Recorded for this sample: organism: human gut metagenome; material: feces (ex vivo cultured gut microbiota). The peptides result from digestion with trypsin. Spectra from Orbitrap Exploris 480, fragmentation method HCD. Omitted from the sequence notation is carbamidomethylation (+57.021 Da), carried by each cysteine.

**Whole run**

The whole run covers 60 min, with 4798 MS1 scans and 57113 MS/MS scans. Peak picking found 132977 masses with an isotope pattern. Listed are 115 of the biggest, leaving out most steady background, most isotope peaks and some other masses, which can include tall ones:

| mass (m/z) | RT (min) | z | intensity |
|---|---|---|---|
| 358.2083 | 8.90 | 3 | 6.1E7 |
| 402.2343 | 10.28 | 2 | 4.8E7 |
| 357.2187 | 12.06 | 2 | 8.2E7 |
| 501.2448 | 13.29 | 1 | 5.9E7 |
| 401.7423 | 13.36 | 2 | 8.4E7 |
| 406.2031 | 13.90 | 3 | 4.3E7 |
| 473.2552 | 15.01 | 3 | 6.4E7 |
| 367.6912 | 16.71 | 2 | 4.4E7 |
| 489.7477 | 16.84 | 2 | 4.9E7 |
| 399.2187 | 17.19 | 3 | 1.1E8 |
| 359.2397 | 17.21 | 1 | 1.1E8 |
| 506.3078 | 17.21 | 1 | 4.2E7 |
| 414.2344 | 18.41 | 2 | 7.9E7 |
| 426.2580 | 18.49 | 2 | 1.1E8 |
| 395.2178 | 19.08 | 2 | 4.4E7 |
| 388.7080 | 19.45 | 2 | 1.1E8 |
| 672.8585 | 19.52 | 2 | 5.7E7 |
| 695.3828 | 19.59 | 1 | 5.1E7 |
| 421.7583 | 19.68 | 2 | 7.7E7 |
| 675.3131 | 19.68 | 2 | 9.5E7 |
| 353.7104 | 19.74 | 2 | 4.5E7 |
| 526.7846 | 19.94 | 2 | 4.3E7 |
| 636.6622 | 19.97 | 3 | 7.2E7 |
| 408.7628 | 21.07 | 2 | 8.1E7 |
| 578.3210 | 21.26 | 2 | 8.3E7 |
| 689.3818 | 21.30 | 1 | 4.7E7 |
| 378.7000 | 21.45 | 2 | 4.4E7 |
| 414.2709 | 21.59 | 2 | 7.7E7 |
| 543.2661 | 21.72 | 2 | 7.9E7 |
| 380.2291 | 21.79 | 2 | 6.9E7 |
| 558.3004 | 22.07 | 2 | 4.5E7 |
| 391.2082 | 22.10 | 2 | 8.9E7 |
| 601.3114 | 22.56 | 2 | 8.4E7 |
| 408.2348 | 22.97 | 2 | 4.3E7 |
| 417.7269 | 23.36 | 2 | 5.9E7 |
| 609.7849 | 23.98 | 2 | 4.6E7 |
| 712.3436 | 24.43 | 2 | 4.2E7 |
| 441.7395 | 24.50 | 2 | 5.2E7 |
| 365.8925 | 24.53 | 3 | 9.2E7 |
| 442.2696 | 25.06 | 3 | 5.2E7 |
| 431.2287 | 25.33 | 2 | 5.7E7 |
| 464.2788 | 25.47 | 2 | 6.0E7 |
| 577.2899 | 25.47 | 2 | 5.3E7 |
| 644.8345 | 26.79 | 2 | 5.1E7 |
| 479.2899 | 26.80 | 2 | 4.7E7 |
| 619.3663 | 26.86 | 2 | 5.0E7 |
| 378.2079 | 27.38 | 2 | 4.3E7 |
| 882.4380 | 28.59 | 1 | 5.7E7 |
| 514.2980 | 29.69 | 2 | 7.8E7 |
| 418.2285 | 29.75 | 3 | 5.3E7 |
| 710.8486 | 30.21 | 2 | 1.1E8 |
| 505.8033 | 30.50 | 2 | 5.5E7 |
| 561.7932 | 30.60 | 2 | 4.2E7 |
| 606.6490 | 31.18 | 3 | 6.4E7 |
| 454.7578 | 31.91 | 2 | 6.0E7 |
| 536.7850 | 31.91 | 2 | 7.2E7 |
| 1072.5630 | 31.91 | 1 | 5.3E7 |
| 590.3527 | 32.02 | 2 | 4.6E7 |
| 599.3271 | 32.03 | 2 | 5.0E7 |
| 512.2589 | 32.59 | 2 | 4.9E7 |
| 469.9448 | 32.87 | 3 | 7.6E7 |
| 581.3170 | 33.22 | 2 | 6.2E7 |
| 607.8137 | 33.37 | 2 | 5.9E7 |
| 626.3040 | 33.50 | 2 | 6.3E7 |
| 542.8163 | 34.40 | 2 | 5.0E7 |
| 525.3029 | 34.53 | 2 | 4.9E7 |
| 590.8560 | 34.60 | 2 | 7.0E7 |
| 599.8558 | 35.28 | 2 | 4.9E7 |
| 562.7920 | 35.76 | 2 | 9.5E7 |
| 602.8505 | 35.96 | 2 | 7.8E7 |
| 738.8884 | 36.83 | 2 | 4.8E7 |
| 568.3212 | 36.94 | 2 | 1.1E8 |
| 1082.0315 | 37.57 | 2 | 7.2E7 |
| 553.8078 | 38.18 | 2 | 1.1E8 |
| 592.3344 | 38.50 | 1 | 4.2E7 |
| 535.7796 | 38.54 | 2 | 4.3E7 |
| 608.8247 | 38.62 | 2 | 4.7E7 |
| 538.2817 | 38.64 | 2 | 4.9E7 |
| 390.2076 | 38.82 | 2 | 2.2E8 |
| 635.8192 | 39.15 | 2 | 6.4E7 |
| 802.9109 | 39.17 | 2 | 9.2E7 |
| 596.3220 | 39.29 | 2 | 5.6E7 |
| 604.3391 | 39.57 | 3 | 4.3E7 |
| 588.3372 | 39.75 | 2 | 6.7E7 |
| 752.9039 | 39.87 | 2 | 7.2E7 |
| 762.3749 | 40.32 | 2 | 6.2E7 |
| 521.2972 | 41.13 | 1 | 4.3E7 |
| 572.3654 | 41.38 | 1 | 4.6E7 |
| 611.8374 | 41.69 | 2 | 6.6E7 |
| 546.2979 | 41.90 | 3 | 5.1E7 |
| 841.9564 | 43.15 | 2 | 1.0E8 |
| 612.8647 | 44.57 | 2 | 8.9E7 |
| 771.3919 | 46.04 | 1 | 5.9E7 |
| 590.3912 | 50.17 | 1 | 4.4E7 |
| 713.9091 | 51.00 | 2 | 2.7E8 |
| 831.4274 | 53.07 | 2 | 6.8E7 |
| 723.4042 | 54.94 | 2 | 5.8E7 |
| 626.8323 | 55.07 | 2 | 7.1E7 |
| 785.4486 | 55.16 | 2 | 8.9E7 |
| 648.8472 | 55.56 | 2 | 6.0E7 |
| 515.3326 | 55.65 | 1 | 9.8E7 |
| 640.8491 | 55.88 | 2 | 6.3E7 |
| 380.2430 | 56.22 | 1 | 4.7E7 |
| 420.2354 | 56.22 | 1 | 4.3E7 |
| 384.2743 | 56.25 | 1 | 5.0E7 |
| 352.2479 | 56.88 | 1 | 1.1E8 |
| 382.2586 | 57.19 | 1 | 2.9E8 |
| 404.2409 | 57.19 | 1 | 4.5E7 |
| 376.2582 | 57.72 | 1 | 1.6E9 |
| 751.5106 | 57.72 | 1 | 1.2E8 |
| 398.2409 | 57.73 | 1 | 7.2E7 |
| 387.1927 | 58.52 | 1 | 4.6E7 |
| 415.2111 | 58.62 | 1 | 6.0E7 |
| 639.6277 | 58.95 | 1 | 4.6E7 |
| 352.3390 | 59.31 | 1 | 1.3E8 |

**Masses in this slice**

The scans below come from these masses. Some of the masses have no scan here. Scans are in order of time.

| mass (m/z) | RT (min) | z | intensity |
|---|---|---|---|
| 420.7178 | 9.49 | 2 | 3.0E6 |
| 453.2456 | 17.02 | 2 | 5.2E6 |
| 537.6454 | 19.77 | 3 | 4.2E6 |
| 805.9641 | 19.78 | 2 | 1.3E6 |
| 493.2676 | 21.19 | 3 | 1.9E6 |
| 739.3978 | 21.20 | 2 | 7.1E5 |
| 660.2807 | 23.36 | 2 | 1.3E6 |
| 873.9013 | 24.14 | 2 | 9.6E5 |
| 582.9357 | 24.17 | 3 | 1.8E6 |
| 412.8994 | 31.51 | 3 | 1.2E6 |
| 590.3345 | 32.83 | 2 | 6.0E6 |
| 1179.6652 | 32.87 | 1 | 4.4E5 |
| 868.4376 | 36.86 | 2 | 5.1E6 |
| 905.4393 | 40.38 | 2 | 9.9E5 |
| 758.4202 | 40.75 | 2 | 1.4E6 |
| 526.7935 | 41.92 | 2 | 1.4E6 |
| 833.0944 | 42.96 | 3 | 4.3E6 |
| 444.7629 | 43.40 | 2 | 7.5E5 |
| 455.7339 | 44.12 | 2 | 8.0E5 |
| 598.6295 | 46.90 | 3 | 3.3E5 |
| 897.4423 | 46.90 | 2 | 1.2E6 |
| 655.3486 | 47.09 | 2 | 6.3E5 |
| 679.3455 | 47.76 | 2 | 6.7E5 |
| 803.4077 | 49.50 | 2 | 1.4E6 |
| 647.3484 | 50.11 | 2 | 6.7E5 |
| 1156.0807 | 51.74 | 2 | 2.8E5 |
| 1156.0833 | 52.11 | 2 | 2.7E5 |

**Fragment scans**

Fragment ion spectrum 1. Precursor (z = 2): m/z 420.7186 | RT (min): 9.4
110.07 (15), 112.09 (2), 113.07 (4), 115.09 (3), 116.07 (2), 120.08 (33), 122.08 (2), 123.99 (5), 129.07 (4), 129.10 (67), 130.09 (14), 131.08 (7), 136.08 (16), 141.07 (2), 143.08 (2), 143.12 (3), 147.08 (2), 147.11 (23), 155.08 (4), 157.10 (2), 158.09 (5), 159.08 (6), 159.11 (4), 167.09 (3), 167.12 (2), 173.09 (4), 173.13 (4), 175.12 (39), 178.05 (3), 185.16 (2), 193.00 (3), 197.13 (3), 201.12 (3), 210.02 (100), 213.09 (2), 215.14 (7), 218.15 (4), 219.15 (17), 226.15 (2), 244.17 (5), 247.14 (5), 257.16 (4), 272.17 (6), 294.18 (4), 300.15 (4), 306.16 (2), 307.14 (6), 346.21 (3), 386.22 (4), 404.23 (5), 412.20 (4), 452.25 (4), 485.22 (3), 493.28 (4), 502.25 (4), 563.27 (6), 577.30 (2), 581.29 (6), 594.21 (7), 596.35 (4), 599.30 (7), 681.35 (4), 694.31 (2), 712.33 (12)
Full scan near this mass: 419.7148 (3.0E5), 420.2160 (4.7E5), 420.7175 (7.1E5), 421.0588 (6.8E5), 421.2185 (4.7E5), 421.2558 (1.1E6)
What it could be:
* KMEGTFK 85%
Matched peaks: 120.08 is immonium F; 129.10 is y1-H2O; 130.09 is y1-NH3; 147.11 is y1; 294.18 is y2; 452.25 is y4; 581.29 is y5; 712.33 is y6

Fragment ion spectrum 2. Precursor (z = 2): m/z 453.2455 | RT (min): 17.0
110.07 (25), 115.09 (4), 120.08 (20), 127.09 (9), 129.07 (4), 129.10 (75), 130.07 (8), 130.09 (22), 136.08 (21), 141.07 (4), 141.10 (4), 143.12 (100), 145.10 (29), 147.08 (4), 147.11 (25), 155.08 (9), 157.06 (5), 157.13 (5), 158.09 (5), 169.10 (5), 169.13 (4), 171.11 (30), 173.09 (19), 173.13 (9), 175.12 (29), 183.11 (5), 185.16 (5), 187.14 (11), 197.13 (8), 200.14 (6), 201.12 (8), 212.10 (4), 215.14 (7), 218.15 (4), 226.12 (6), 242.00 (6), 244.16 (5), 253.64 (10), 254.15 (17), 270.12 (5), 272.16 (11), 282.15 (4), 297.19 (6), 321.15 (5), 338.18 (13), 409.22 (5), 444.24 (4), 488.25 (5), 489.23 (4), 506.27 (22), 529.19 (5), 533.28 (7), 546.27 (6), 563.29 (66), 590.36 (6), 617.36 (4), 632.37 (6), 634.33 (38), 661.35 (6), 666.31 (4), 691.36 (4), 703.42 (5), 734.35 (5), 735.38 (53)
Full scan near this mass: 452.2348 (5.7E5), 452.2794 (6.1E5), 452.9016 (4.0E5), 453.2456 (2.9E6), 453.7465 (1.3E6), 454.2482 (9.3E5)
What it could be:
* GITAGPAYR 80%
* GLTAGPAYR 20%
Leucine and isoleucine cannot be told apart here.
Matched peaks for the first candidate: 127.09 is int. GP-CO; 129.07 is int. AG; 136.08 is immonium Y; 141.10 is int. PA-CO; 143.12 is a2; 145.10 is int. TA-CO; 155.08 is int. GP; 158.09 is y1-NH3; 169.10 is int. PA; 171.11 is b2; 173.09 is int. TA; 175.12 is y1; 187.14 is int. IT-CO; 197.13 is int. IT-H2O; 215.14 is int. IT; 226.12 is int. AGP; 244.16 is a3; 253.64 is y4(2+); 254.15 is b3-H2O; 272.16 is b3; 282.15 is y5(2+); 321.15 is y2-NH3; 338.18 is y2; 409.22 is y3; 444.24 is precursor-H2O(2+); 506.27 is y4; 546.27 is y5-NH3; 563.29 is y5; 634.33 is y6; 735.38 is y7

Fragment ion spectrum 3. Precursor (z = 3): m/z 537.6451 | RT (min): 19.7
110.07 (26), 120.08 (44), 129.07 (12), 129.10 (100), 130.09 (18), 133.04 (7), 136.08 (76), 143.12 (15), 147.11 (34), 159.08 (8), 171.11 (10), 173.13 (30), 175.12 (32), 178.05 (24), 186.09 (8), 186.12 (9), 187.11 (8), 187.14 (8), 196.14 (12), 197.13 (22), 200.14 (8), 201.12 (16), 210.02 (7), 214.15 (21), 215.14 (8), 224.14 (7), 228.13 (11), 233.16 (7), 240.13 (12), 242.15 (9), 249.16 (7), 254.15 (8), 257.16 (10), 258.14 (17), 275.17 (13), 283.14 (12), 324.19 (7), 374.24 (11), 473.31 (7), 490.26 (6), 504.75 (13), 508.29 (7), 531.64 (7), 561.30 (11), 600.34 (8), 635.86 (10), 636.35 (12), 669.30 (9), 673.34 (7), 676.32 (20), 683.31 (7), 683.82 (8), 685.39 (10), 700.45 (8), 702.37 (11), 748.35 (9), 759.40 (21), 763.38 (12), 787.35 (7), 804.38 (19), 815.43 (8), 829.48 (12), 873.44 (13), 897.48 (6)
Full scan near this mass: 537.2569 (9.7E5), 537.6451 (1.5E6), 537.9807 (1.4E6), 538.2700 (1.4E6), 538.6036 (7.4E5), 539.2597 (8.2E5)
What it could be:
* QIVANAGKEGAVVVQK 99%
Matched peaks: 129.10 is y1-H2O; 130.09 is y1-NH3; 147.11 is y1; 214.15 is a2; 224.14 is b2-H2O; 228.13 is int. GAV; 242.15 is b2; 257.16 is y2-H2O; 258.14 is y2-NH3; 275.17 is y2; 324.19 is b3-NH3; 374.24 is y3; 473.31 is y4; 531.64 is precursor-H2O(3+); 561.30 is b12-NH3(2+); 600.34 is y12(2+); 635.86 is y13(2+); 636.35 is y13(2+) isotope; 685.39 is y14(2+); 829.48 is y8

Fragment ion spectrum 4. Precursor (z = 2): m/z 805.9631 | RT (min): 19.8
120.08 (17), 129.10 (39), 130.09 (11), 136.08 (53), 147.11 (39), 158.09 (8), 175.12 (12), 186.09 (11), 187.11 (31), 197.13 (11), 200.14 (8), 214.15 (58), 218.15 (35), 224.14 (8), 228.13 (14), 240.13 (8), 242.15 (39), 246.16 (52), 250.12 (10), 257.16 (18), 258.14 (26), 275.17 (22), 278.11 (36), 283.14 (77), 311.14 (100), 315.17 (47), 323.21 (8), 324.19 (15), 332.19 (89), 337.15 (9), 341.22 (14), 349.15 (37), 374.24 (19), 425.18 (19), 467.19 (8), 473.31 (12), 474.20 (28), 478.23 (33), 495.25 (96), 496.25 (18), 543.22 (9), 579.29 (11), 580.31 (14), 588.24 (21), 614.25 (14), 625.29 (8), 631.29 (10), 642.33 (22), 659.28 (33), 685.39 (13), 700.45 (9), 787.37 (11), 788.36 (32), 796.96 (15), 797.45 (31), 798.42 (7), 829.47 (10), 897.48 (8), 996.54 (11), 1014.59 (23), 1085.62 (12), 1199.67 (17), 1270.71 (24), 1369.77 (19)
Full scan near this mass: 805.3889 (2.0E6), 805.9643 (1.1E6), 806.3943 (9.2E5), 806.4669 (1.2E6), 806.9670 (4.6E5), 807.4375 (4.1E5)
Same neutral mass as scan 3, in a different charge state and at about the same time. The peaks in common include scan 3's b2, y1, y2, y3, y4, y8 and y14(2+).
What it could be:
* QIVANAGKEGAVVVQK 99%
Matched peaks: 129.10 is y1-H2O; 130.09 is y1-NH3; 147.11 is y1; 214.15 is a2; 224.14 is b2-H2O; 228.13 is int. GAV; 242.15 is b2; 257.16 is y2-H2O; 258.14 is y2-NH3; 275.17 is y2; 315.17 is int. GKE; 323.21 is b3-H2O; 324.19 is b3-NH3; 341.22 is b3; 374.24 is y3; 473.31 is y4; 580.31 is b6-NH3; 685.39 is y14(2+); 796.96 is precursor-H2O(2+); 797.45 is precursor-NH3(2+); 829.47 is y8; 1014.59 is y10; 1085.62 is y11; 1199.67 is y12; 1270.71 is y13; 1369.77 is y14

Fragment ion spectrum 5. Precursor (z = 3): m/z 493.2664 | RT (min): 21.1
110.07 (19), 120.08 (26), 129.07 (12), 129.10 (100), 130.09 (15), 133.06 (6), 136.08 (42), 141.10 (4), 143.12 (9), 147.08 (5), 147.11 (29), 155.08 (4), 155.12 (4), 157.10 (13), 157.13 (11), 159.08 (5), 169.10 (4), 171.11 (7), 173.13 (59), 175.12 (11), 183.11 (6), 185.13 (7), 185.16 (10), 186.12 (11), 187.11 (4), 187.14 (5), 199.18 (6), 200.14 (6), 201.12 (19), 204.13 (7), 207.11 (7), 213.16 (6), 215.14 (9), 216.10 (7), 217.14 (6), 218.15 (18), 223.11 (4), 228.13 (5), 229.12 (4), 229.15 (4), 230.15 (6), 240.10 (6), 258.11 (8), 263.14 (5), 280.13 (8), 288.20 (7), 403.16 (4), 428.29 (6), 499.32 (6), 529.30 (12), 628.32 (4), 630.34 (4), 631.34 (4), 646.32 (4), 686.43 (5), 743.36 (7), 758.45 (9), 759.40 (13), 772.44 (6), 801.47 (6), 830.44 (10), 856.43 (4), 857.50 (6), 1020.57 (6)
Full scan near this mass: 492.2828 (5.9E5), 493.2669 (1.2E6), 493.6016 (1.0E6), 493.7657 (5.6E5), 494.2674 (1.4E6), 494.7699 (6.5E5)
What it could be:
* TVEQYVTKPVDAK 99%
Matched peaks: 129.10 is y1-H2O; 130.09 is y1-NH3; 136.08 is immonium Y; 147.11 is y1; 173.13 is a2; 183.11 is b2-H2O; 200.14 is y2-H2O; 201.12 is b2; 218.15 is y2; 529.30 is y5; 630.34 is y11-H2O(2+); 758.45 is y7; 857.50 is y8; 1020.57 is y9

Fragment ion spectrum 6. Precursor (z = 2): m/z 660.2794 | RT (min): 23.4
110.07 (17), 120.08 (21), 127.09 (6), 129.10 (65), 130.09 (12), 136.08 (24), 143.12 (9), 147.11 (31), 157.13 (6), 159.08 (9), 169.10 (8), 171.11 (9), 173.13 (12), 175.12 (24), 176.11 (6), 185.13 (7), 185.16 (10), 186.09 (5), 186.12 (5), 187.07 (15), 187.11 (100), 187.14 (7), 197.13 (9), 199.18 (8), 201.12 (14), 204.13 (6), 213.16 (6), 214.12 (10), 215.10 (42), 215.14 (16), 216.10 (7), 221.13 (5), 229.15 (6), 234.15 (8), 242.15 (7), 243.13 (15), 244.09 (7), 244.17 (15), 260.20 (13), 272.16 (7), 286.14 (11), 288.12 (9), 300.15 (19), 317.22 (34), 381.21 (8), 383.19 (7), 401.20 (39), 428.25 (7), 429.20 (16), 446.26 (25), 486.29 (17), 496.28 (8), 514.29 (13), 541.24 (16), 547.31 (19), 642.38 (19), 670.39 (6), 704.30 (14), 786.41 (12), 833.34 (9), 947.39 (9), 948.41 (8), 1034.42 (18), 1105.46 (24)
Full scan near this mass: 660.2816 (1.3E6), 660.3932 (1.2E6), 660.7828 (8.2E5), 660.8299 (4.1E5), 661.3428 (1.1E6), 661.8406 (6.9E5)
What it could be:
* DVASNEYCFSK 99%
Matched peaks: 120.08 is immonium F; 129.10 is y1-H2O; 130.09 is y1-NH3; 136.08 is immonium Y; 147.11 is y1; 187.11 is a2; 215.10 is b2; 234.15 is y2; 286.14 is b3; 381.21 is y3; 541.24 is y4; 704.30 is y5; 833.34 is y6; 947.39 is y7; 1034.42 is y8; 1105.46 is y9

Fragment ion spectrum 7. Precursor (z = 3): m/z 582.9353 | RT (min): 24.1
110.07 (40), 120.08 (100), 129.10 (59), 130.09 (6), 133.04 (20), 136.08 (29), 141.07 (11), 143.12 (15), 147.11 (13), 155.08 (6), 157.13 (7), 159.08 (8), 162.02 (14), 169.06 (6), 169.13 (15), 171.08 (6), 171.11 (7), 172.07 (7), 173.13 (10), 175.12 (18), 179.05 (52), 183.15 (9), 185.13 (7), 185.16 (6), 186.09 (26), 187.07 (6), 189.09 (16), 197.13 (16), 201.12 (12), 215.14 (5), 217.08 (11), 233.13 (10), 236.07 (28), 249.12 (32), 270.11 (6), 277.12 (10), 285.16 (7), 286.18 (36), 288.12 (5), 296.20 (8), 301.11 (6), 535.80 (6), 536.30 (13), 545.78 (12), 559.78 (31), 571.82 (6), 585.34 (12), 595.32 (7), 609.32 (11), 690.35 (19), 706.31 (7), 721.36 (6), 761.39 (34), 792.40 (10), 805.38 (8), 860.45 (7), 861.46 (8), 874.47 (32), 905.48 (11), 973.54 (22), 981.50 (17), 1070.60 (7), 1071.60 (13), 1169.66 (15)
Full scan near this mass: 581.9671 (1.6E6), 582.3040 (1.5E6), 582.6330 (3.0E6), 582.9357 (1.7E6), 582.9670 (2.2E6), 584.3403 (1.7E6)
What it could be:
* ANVKPEQVDHVYMGC 99%
Matched peaks: 110.07 is immonium H; 133.04 is immonium C(cam); 136.08 is immonium Y; 169.06 is b2-NH3; 179.05 is y1; 186.09 is b2; 236.07 is y2; 285.16 is b3; 559.78 is b10(2+); 609.32 is b11(2+); 706.31 is int. PEQVDH; 981.50 is b9

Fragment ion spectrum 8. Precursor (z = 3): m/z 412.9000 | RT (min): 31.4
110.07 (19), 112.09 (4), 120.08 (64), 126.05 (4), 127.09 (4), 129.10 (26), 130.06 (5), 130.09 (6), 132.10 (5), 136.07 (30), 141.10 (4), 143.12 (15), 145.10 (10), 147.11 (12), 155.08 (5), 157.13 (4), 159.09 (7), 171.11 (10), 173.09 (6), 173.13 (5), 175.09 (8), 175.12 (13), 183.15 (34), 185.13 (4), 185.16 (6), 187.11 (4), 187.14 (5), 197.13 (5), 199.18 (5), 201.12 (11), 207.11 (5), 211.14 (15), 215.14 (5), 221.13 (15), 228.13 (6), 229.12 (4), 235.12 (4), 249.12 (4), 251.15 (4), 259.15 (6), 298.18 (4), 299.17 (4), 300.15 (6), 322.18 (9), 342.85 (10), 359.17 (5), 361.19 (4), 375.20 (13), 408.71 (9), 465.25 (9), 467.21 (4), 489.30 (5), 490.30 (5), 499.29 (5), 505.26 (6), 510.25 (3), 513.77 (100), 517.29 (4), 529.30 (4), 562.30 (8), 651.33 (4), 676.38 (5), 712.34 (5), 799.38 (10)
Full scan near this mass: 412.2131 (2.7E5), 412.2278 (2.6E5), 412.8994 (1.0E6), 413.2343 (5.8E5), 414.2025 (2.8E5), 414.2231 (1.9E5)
What it could be:
* LPPLSPDRWR 99%
Matched peaks: 112.09 is immonium R-NH3; 159.09 is immonium W; 175.12 is y1; 183.15 is a2; 211.14 is b2; 259.15 is y3(2+); 298.18 is int. PLS; 342.85 is y8(3+); 361.19 is y2; 375.20 is y9(3+); 408.71 is y6(2+); 465.25 is y7(2+); 490.30 is b5-H2O; 499.29 is y3-H2O; 505.26 is y8-NH3(2+); 510.25 is int. PLSPD; 513.77 is y8(2+); 517.29 is y3; 562.30 is y9(2+); 712.34 is y5-NH3; 799.38 is y6-NH3

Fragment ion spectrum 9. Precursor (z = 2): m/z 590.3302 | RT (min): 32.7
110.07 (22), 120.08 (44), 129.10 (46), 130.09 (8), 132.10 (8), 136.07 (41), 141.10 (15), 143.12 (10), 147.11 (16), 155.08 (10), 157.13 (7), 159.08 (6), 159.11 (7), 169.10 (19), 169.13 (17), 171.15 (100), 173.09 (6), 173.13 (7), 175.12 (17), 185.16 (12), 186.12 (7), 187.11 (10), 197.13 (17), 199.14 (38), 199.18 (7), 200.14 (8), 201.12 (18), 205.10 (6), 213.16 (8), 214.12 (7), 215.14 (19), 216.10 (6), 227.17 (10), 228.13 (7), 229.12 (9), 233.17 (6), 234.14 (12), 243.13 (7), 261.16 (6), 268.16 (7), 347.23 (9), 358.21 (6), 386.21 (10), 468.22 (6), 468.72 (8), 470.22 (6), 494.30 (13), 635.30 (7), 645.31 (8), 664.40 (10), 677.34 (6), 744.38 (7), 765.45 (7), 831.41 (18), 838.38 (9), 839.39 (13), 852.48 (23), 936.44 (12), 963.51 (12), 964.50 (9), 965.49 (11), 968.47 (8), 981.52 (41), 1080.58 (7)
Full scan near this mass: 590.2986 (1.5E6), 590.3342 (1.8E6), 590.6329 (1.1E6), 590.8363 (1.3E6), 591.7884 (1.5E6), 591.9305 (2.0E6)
What it could be:
* VVESTGLFLSK 90%
Matched peaks: 120.08 is immonium F; 129.10 is y1-H2O; 130.09 is y1-NH3; 147.11 is y1; 171.15 is a2; 199.14 is b2; 234.14 is y2; 347.23 is y3; 494.30 is y4; 664.40 is y6; 765.45 is y7; 852.48 is y8; 963.51 is y9-H2O; 964.50 is y9-NH3; 981.52 is y9; 1080.58 is y10

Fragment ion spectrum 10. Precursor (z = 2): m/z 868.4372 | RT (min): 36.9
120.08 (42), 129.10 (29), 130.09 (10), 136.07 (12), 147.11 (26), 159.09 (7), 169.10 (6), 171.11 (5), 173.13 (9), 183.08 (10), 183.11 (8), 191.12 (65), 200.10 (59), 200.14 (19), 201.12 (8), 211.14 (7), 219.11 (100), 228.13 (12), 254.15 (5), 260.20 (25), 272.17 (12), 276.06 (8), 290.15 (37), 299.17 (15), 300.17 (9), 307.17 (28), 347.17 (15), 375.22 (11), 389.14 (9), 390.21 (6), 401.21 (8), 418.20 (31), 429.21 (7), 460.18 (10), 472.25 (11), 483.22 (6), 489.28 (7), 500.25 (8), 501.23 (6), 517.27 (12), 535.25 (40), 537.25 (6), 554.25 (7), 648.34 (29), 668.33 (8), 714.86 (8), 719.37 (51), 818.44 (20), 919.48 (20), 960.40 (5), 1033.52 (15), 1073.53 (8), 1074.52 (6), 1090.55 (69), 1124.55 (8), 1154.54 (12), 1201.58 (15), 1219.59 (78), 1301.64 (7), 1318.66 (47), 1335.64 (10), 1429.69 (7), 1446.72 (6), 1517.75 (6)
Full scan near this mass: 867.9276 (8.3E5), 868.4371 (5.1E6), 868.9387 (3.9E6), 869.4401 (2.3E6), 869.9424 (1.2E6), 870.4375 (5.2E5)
What it could be:
* AFAQVEGNTVALCDIK 99%
Matched peaks: 120.08 is immonium F; 129.10 is y1-H2O; 130.09 is y1-NH3; 147.11 is y1; 171.11 is int. VA; 173.13 is int. TV-CO; 183.11 is int. TV-H2O; 191.12 is a2; 200.10 is int. AQ; 200.14 is int. QV-CO; 201.12 is int. TV; 219.11 is b2; 228.13 is int. QV; 260.20 is y2; 276.06 is int. CD; 290.15 is b3; 299.17 is int. AQV; 347.17 is int. FAQ; 375.22 is y3; 389.14 is int. LCD; 390.21 is a4; 418.20 is b4; 460.18 is int. ALCD; 489.28 is a5; 500.25 is b5-NH3; 517.27 is b5; 535.25 is y4; 648.34 is y5; 714.86 is y13-H2O(2+); 719.37 is y6; 818.44 is y7; 919.48 is y8; 1033.52 is y9; 1073.53 is y10-NH3; 1090.55 is y10; 1201.58 is y11-H2O; 1219.59 is y11; 1301.64 is y12-NH3; 1318.66 is y12; 1429.69 is y13-NH3; 1446.72 is y13; 1517.75 is y14

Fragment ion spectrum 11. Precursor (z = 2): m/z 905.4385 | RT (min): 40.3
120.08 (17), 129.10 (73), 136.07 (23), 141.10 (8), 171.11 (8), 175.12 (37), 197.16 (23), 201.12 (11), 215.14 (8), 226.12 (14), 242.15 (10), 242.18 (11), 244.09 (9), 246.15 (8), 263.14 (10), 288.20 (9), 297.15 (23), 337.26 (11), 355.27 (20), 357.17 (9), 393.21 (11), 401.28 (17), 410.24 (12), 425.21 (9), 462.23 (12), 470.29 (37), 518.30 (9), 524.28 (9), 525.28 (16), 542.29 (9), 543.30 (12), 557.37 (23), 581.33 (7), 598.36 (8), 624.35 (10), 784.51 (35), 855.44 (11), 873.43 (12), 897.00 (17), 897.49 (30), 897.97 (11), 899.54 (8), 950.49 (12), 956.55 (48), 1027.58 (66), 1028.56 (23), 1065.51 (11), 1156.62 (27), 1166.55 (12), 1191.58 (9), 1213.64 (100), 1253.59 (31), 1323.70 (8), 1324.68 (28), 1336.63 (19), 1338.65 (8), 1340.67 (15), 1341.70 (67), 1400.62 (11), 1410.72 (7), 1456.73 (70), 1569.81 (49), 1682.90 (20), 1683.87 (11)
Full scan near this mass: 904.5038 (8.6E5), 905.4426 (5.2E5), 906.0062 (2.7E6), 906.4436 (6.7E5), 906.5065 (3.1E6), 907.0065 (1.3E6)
What it could be:
* [-17.0265]-QGKLM[+15.9949]STDFELVSEAR 99%
Matched peaks: 120.08 is immonium F; 175.12 is y1; 246.15 is y2; 297.15 is b3; 393.21 is b4-NH3; 410.24 is b4; 462.23 is y4; 873.43 is precursor-CH4SO(2+); 950.49 is y8; 1065.51 is y9; 1166.55 is y10; 1253.59 is y11; 1336.63 is y12-CH4SO; 1400.62 is y12
Likely co-fragmented peptide: KLLDQGEAGDNVGLLLR (2+), giving 242.18 is b2; 288.20 is y2; 355.27 is b3; 401.28 is y3; 470.29 is b4; 598.36 is b5; 956.55 is y9; 1027.58 is y10; 1156.62 is y11; 1213.64 is y12; 1341.70 is y13; 1410.72 is b14; 1456.73 is y14; 1569.81 is y15; 1682.90 is y16

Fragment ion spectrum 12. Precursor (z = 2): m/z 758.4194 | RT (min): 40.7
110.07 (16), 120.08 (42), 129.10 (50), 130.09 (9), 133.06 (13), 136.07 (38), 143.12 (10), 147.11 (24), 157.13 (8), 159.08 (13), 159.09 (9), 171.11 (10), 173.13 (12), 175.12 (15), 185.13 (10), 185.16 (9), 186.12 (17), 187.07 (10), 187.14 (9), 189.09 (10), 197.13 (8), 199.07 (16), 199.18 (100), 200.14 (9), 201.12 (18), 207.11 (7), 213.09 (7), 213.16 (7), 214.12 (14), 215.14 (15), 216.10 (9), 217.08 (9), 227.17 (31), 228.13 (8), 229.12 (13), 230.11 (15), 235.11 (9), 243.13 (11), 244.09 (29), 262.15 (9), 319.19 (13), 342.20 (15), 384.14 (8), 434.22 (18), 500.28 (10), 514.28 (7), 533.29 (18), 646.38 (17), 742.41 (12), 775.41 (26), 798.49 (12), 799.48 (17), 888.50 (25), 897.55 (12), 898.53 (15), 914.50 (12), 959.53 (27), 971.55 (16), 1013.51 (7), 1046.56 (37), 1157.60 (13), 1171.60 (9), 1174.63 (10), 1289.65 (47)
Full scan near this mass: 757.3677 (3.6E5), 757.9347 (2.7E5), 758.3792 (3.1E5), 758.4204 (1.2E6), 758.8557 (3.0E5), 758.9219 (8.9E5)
What it could be:
* LIDQSALEIVDTAK 99%
Matched peaks: 129.10 is y1-H2O; 130.09 is y1-NH3; 147.11 is y1; 157.13 is int. AL-CO; 159.08 is int. SA; 185.13 is int. AL; 185.16 is int. IV-CO; 189.09 is int. DT-CO; 199.07 is int. DT-H2O; 199.18 is a2; 200.14 is y2-H2O; 201.12 is y2-NH3; 213.16 is int. IV; 215.14 is int. LE-CO; 216.10 is int. QS; 217.08 is int. DT; 227.17 is b2; 229.12 is int. ID; 243.13 is int. LE; 244.09 is int. DQ; 319.19 is y3; 342.20 is b3; 434.22 is y4; 533.29 is y5; 646.38 is y6; 775.41 is y7; 888.50 is y8; 959.53 is y9; 1046.56 is y10; 1157.60 is y11-NH3; 1174.63 is y11; 1289.65 is y12

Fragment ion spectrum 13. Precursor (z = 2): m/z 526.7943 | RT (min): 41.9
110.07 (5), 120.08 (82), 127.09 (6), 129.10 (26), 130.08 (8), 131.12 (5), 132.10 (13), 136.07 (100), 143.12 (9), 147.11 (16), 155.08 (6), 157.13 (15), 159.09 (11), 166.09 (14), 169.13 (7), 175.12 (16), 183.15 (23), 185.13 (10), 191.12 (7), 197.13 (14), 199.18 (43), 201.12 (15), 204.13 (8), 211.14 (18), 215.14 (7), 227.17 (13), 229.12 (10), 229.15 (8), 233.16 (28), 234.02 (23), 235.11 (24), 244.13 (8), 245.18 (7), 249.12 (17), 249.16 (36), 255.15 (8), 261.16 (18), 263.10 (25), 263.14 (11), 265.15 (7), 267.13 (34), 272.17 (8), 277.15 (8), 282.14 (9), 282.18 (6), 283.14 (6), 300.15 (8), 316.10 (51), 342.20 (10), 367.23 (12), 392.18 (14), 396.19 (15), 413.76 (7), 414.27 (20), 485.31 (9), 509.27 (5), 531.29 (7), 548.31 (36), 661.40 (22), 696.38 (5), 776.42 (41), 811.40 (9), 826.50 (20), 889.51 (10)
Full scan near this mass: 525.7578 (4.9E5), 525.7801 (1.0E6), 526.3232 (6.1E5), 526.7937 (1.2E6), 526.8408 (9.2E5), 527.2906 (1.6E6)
What it could be:
* LYDLPYLR 65%
Matched peaks: 136.07 is immonium Y; 175.12 is y1; 249.16 is a2; 277.15 is b2; 392.18 is b3; 531.29 is y4-NH3; 548.31 is y4; 661.40 is y5; 776.42 is y6

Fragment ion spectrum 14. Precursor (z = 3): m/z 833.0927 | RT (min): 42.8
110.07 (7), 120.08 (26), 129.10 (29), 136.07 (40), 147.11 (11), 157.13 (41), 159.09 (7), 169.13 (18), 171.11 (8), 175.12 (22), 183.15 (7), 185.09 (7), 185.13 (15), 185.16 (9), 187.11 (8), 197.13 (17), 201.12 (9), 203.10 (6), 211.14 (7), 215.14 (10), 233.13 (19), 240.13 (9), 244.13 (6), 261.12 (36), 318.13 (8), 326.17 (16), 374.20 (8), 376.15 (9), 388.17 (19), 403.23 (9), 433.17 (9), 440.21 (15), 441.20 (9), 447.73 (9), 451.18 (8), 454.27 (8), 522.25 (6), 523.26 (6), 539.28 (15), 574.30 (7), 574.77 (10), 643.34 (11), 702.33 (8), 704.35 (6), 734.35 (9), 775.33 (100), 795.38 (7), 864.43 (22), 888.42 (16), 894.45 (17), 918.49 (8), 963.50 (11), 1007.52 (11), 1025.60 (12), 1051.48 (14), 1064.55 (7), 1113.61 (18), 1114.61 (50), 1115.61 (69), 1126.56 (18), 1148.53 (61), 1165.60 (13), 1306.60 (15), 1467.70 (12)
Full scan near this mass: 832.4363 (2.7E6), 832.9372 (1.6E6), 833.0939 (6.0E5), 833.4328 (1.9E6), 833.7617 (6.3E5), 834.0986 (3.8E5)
What it could be:
* AIPVEKPEDVIGTPYIPCDLDR 90%
Matched peaks: 136.07 is immonium Y; 157.13 is a2; 175.12 is y1; 185.13 is b2; 326.17 is int. PVE; 374.20 is int. PYI; 388.17 is y6(2+); 403.23 is y3; 454.27 is int. PVEK; 574.77 is y9(2+); 775.33 is y6; 888.42 is y7; 1051.48 is y8; 1148.53 is y9; 1306.60 is y11

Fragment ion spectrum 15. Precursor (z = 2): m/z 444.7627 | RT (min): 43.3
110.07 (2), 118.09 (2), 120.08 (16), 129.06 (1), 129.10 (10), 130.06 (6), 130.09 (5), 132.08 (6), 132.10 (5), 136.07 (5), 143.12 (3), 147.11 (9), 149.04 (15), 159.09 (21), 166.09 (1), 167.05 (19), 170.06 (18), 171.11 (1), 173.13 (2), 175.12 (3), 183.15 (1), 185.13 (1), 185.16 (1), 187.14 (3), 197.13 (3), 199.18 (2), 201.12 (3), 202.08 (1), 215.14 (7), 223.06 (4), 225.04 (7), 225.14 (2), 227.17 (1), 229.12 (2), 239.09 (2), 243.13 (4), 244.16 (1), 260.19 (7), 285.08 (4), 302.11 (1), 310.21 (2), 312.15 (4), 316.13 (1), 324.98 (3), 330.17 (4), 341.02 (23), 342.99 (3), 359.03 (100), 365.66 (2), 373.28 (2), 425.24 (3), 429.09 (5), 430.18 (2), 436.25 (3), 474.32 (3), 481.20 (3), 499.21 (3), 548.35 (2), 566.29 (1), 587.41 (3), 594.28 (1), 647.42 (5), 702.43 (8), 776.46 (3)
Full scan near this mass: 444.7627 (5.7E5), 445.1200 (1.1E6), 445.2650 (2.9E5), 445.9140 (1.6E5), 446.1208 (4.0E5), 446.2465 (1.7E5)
What it could be:
* WDITILK 98%
Matched peaks: 129.10 is y1-H2O; 130.09 is y1-NH3; 147.11 is y1; 159.09 is immonium W; 260.19 is y2; 302.11 is b2; 373.28 is y3; 436.25 is precursor-NH3(2+); 474.32 is y4; 587.41 is y5; 702.43 is y6

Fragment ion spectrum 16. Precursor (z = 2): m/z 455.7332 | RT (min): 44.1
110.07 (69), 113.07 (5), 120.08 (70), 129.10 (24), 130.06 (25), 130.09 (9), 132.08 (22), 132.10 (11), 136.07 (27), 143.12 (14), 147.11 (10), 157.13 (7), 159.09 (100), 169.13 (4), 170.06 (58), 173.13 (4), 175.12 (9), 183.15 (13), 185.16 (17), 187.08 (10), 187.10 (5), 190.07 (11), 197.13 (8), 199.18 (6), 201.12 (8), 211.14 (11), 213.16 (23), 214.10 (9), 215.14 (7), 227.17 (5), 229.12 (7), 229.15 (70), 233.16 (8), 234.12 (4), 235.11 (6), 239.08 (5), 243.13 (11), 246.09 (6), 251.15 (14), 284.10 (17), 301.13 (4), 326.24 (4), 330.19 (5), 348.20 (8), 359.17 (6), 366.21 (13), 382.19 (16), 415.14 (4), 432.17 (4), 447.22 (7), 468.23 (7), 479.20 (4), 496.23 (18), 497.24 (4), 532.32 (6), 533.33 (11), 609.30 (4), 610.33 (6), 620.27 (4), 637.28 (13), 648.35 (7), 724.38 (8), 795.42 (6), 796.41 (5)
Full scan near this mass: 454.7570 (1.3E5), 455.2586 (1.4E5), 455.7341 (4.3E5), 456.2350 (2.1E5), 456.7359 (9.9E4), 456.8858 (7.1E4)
What it could be:
* WNMLHPL 99%
Matched peaks: 110.07 is immonium H; 132.10 is y1; 159.09 is immonium W; 211.14 is y2-H2O; 229.15 is y2; 284.10 is b2-NH3; 301.13 is b2; 348.20 is y3-H2O; 359.17 is int. NML; 366.21 is y3; 382.19 is int. MLH; 415.14 is b3-NH3; 432.17 is b3; 447.22 is precursor-NH3(2+); 496.23 is int. NMLH; 610.33 is y5; 724.38 is y6

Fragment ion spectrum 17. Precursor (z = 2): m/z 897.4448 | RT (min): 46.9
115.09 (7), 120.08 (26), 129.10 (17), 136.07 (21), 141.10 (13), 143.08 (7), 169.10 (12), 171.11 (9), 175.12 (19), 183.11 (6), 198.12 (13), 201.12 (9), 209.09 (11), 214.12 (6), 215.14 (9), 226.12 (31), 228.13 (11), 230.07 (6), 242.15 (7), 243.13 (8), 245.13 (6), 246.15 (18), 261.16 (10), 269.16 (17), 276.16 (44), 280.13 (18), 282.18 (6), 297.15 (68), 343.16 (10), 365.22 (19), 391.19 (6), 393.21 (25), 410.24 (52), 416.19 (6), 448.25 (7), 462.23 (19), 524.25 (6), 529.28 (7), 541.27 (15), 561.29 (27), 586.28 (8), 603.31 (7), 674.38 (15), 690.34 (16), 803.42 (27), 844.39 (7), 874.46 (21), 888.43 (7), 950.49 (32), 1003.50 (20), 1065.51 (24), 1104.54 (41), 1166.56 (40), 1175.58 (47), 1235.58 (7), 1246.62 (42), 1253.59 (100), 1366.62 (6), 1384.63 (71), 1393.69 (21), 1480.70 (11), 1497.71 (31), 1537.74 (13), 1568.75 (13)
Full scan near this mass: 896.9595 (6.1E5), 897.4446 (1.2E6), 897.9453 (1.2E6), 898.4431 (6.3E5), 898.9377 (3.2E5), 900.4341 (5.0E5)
Compared with scan 11, this peptide measures about 15.99 Da lighter. The peaks in common include that scan's b4, y1, y2, y4, y8, y9, y10 and y11. Moved by the same mass: scan 11's y12 to 1384.63.
What it could be:
* [-17.0265]-QGKLMSTDFELVSEAR 99%
Matched peaks: 120.08 is immonium F; 175.12 is y1; 215.14 is int. EL-CO; 243.13 is int. EL; 245.13 is int. LM; 246.15 is y2; 269.16 is a3; 280.13 is b3-NH3; 297.15 is b3; 393.21 is b4-NH3; 410.24 is b4; 462.23 is y4; 524.25 is b5-NH3; 541.27 is b5; 561.29 is y5; 674.38 is y6; 803.42 is y7; 844.39 is b8; 888.43 is precursor-H2O(2+); 950.49 is y8; 1065.51 is y9; 1166.56 is y10; 1235.58 is y11-H2O; 1253.59 is y11; 1366.62 is y12-H2O; 1384.63 is y12; 1497.71 is y13

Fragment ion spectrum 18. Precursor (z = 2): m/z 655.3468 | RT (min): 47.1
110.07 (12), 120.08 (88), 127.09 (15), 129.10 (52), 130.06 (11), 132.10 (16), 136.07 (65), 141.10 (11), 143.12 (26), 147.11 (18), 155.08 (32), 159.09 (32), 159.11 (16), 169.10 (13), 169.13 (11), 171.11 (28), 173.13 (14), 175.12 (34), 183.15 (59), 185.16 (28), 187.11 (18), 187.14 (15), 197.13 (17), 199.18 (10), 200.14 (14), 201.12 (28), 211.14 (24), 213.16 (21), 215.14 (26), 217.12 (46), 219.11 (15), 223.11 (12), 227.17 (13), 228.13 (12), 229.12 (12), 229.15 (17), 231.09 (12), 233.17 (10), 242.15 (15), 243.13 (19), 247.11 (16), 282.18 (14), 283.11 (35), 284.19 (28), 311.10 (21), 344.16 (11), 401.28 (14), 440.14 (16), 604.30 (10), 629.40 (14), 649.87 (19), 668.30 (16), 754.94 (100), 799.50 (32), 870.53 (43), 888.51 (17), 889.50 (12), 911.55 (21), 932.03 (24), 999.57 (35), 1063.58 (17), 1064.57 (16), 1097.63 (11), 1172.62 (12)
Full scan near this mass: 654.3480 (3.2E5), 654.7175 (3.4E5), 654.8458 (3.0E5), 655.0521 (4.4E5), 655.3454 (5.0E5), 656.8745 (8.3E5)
What it could be:
* M[+15.9949]YEAGIIDLIR 99%
Matched peaks: 136.07 is immonium Y; 175.12 is y1; 242.15 is int. AGI; 247.11 is b2-CH4SO; 283.11 is a2; 284.19 is int. GII; 311.10 is b2; 401.28 is y3; 440.14 is b3; 629.40 is y5; 799.50 is y7; 870.53 is y8; 999.57 is y9

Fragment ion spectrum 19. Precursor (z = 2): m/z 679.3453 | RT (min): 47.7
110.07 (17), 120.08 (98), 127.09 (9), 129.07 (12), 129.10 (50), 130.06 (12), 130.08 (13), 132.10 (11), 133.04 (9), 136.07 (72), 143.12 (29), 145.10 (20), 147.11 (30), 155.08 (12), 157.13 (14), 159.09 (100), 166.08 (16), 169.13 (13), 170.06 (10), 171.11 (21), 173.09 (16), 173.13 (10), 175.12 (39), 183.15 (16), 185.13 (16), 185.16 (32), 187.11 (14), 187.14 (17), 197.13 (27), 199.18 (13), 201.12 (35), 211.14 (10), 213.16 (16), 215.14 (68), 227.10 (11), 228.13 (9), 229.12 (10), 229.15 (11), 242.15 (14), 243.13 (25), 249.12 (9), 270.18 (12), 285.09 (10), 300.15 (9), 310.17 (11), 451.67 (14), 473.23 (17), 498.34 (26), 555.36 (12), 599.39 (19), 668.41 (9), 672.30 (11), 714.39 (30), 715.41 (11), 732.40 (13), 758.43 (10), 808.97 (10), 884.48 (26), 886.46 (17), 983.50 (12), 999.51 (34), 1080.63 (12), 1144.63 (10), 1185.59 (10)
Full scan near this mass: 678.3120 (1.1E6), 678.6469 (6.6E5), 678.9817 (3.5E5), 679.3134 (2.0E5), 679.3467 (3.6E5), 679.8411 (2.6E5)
What it could be:
* ATWDGILQYYK 99%
Matched peaks: 129.10 is y1-H2O; 130.08 is y1-NH3; 136.07 is immonium Y; 145.10 is a2; 147.11 is y1; 155.08 is b2-H2O; 159.09 is immonium W; 173.09 is b2; 310.17 is y2; 473.23 is y3; 884.48 is y7; 999.51 is y8; 1185.59 is y9

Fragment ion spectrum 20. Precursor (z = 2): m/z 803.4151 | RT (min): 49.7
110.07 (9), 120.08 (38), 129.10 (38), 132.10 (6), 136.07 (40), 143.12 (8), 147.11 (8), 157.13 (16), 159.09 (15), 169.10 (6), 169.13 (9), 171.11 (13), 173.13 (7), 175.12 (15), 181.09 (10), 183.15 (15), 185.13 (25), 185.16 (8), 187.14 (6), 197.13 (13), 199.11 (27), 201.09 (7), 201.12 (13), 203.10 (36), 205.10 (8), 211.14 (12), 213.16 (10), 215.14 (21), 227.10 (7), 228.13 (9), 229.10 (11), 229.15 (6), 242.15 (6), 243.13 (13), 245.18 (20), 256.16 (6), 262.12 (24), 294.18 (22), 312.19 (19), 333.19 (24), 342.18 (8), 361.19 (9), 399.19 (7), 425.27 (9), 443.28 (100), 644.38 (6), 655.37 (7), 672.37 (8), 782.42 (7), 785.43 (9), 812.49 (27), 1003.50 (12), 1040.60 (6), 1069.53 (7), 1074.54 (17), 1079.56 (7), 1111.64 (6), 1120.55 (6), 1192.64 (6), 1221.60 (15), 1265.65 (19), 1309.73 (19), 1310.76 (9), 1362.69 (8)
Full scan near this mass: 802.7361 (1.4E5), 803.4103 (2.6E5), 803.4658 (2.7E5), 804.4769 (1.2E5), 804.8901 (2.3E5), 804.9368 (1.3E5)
What it could be:
* LAAEFADELDSLGVR 90%
Matched peaks: 120.08 is immonium F; 157.13 is a2; 175.12 is y1; 185.13 is b2; 256.16 is b3; 1003.50 is y9; 1074.54 is y10; 1221.60 is y11

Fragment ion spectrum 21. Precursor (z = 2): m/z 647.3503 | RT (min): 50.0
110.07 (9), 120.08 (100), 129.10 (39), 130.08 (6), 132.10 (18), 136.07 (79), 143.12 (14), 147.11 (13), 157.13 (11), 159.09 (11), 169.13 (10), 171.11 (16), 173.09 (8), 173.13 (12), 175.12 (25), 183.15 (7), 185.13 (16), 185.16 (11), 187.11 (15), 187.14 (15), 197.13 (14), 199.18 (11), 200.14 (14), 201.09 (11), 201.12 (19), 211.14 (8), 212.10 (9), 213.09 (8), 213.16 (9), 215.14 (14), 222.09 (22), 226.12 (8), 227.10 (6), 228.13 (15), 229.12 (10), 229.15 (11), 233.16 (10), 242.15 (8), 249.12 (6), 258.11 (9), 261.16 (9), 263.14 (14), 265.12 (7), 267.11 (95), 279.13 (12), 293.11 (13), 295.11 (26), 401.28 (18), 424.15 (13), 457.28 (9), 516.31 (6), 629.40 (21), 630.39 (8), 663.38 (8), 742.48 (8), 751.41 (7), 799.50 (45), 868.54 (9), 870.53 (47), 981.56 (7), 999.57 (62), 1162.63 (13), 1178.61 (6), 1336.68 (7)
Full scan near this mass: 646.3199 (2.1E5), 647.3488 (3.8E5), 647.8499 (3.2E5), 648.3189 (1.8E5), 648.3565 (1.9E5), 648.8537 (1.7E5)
Compared with scan 18, this peptide measures about 15.99 Da lighter. Recurring here: that scan's y1, y3, y5, y7, y8 and y9. Moved by the same mass: that scan's b2 to 295.11, b3 to 424.15.
What it could be:
* MYEAGIIDLIR 99%
Matched peaks: 136.07 is immonium Y; 143.12 is int. GI-CO; 171.11 is int. GI; 173.09 is int. EA-CO; 175.12 is y1; 201.09 is int. EA; 242.15 is int. AGI; 258.11 is int. EAG; 265.12 is int. YE-CO; 267.11 is a2; 293.11 is int. YE; 295.11 is b2; 401.28 is y3; 424.15 is b3; 516.31 is y4; 629.40 is y5; 742.48 is y6; 799.50 is y7; 870.53 is y8; 981.56 is y9-H2O; 999.57 is y9; 1162.63 is y10

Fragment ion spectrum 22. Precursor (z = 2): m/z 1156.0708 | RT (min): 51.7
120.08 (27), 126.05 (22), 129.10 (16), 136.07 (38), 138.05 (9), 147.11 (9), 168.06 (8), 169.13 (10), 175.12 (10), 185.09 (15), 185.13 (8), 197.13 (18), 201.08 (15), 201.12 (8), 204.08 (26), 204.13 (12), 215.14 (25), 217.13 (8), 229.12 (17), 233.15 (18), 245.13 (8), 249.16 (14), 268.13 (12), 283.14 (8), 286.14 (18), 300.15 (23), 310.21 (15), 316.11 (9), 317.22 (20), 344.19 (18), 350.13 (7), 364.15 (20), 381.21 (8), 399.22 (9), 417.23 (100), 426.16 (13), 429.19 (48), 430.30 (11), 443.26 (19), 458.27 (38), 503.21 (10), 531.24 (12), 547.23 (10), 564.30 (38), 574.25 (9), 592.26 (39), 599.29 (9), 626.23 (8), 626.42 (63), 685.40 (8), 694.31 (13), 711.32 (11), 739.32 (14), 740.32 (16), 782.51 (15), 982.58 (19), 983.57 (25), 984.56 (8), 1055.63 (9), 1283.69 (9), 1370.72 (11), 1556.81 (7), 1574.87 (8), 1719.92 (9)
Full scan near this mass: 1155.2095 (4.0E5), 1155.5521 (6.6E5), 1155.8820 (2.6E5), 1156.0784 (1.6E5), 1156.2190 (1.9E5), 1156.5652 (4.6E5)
What it could be:
* YLEGEYGESDLCIGVPVILGK 45%
* YLEGEYGESDICIGVPVILGK 45%
Leucine and isoleucine cannot be told apart here.
Matched peaks for the first candidate: 129.10 is y1-H2O; 136.07 is immonium Y; 147.11 is y1; 204.13 is y2; 249.16 is a2; 300.15 is int. LEG; 310.21 is int. PVI; 316.11 is int. EGE; 317.22 is y3; 429.19 is int. LEGE; 430.30 is y4; 574.25 is b5-H2O; 592.26 is b5; 626.42 is y6; 782.51 is y8; 1055.63 is y10; 1556.81 is y15

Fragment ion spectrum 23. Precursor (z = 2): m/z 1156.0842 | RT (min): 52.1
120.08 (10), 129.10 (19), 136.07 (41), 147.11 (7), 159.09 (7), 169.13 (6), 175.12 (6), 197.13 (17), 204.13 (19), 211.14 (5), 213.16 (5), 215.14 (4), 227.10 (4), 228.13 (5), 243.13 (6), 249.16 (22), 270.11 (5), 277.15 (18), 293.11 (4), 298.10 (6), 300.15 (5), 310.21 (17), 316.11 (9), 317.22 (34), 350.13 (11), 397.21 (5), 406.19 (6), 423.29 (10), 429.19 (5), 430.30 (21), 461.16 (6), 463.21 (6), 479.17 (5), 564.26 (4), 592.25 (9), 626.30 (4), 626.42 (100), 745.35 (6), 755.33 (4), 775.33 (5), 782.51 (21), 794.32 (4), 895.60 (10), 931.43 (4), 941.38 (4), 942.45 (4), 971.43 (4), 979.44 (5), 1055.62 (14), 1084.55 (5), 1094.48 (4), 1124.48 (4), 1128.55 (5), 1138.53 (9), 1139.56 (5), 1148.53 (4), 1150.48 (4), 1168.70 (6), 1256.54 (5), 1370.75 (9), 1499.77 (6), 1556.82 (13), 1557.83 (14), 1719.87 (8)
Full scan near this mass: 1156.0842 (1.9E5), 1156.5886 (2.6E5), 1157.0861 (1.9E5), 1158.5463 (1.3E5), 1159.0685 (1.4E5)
What it could be:
* YLEGEYGESDLCIGVPVILGK 50%
* YLEGEYGESDICIGVPVILGK 50%
Leucine and isoleucine cannot be told apart here.
Matched peaks for the first candidate: 129.10 is y1-H2O; 136.07 is immonium Y; 147.11 is y1; 169.13 is int. VP-CO; 197.13 is int. VP; 204.13 is y2; 213.16 is int. VI; 215.14 is int. LE-CO; 243.13 is int. LE; 249.16 is a2; 277.15 is b2; 293.11 is int. EY; 298.10 is int. EGE-H2O; 300.15 is int. LEG; 310.21 is int. PVI; 316.11 is int. EGE; 317.22 is y3; 350.13 is int. GEY; 406.19 is b3; 423.29 is int. PVIL; 429.19 is int. LEGE; 430.30 is y4; 463.21 is b4; 479.17 is int. EGEY; 564.26 is a5; 592.25 is b5; 626.42 is y6; 755.33 is b6; 782.51 is y8; 794.32 is b7-H2O; 895.60 is y9; 941.38 is b8; 1055.62 is y10; 1168.70 is y11; 1256.54 is b11; 1370.75 is y13; 1499.77 is y14; 1556.82 is y15; 1557.83 is y15 isotope; 1719.87 is y16

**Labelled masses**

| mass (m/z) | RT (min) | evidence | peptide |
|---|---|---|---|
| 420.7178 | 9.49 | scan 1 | KMEGTFK |
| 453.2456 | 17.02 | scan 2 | GITAGPAYR (I or L uncertain) |
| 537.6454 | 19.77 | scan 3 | QIVANAGKEGAVVVQK |
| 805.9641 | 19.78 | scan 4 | QIVANAGKEGAVVVQK |
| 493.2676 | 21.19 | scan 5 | TVEQYVTKPVDAK |
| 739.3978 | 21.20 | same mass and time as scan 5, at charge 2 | TVEQYVTKPVDAK |
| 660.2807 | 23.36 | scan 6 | DVASNEYCFSK |
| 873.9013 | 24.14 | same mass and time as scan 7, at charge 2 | ANVKPEQVDHVYMGC |
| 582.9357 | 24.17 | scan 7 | ANVKPEQVDHVYMGC |
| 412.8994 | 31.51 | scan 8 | LPPLSPDRWR |
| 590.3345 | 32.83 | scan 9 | VVESTGLFLSK |
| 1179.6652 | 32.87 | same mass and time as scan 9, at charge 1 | VVESTGLFLSK |
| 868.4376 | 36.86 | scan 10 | AFAQVEGNTVALCDIK |
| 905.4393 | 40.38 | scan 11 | [-17.0265]-QGKLM[+15.9949]STDFELVSEAR |
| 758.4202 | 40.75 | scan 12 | LIDQSALEIVDTAK |
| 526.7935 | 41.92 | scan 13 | LYDLPYLR (uncertain) |
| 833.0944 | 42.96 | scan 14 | AIPVEKPEDVIGTPYIPCDLDR |
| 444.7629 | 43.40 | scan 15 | WDITILK |
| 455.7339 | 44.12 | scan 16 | WNMLHPL |
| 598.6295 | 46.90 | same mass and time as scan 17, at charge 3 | [-17.0265]-QGKLMSTDFELVSEAR |
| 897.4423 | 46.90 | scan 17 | [-17.0265]-QGKLMSTDFELVSEAR |
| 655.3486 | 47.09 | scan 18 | M[+15.9949]YEAGIIDLIR |
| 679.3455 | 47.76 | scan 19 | ATWDGILQYYK |
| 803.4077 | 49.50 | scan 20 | LAAEFADELDSLGVR |
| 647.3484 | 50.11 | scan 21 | MYEAGIIDLIR |
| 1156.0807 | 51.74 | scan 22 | YLEGEYGESDLCIGVPVILGK (I or L uncertain) |
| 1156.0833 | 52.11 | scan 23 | YLEGEYGESDLCIGVPVILGK (I or L uncertain) |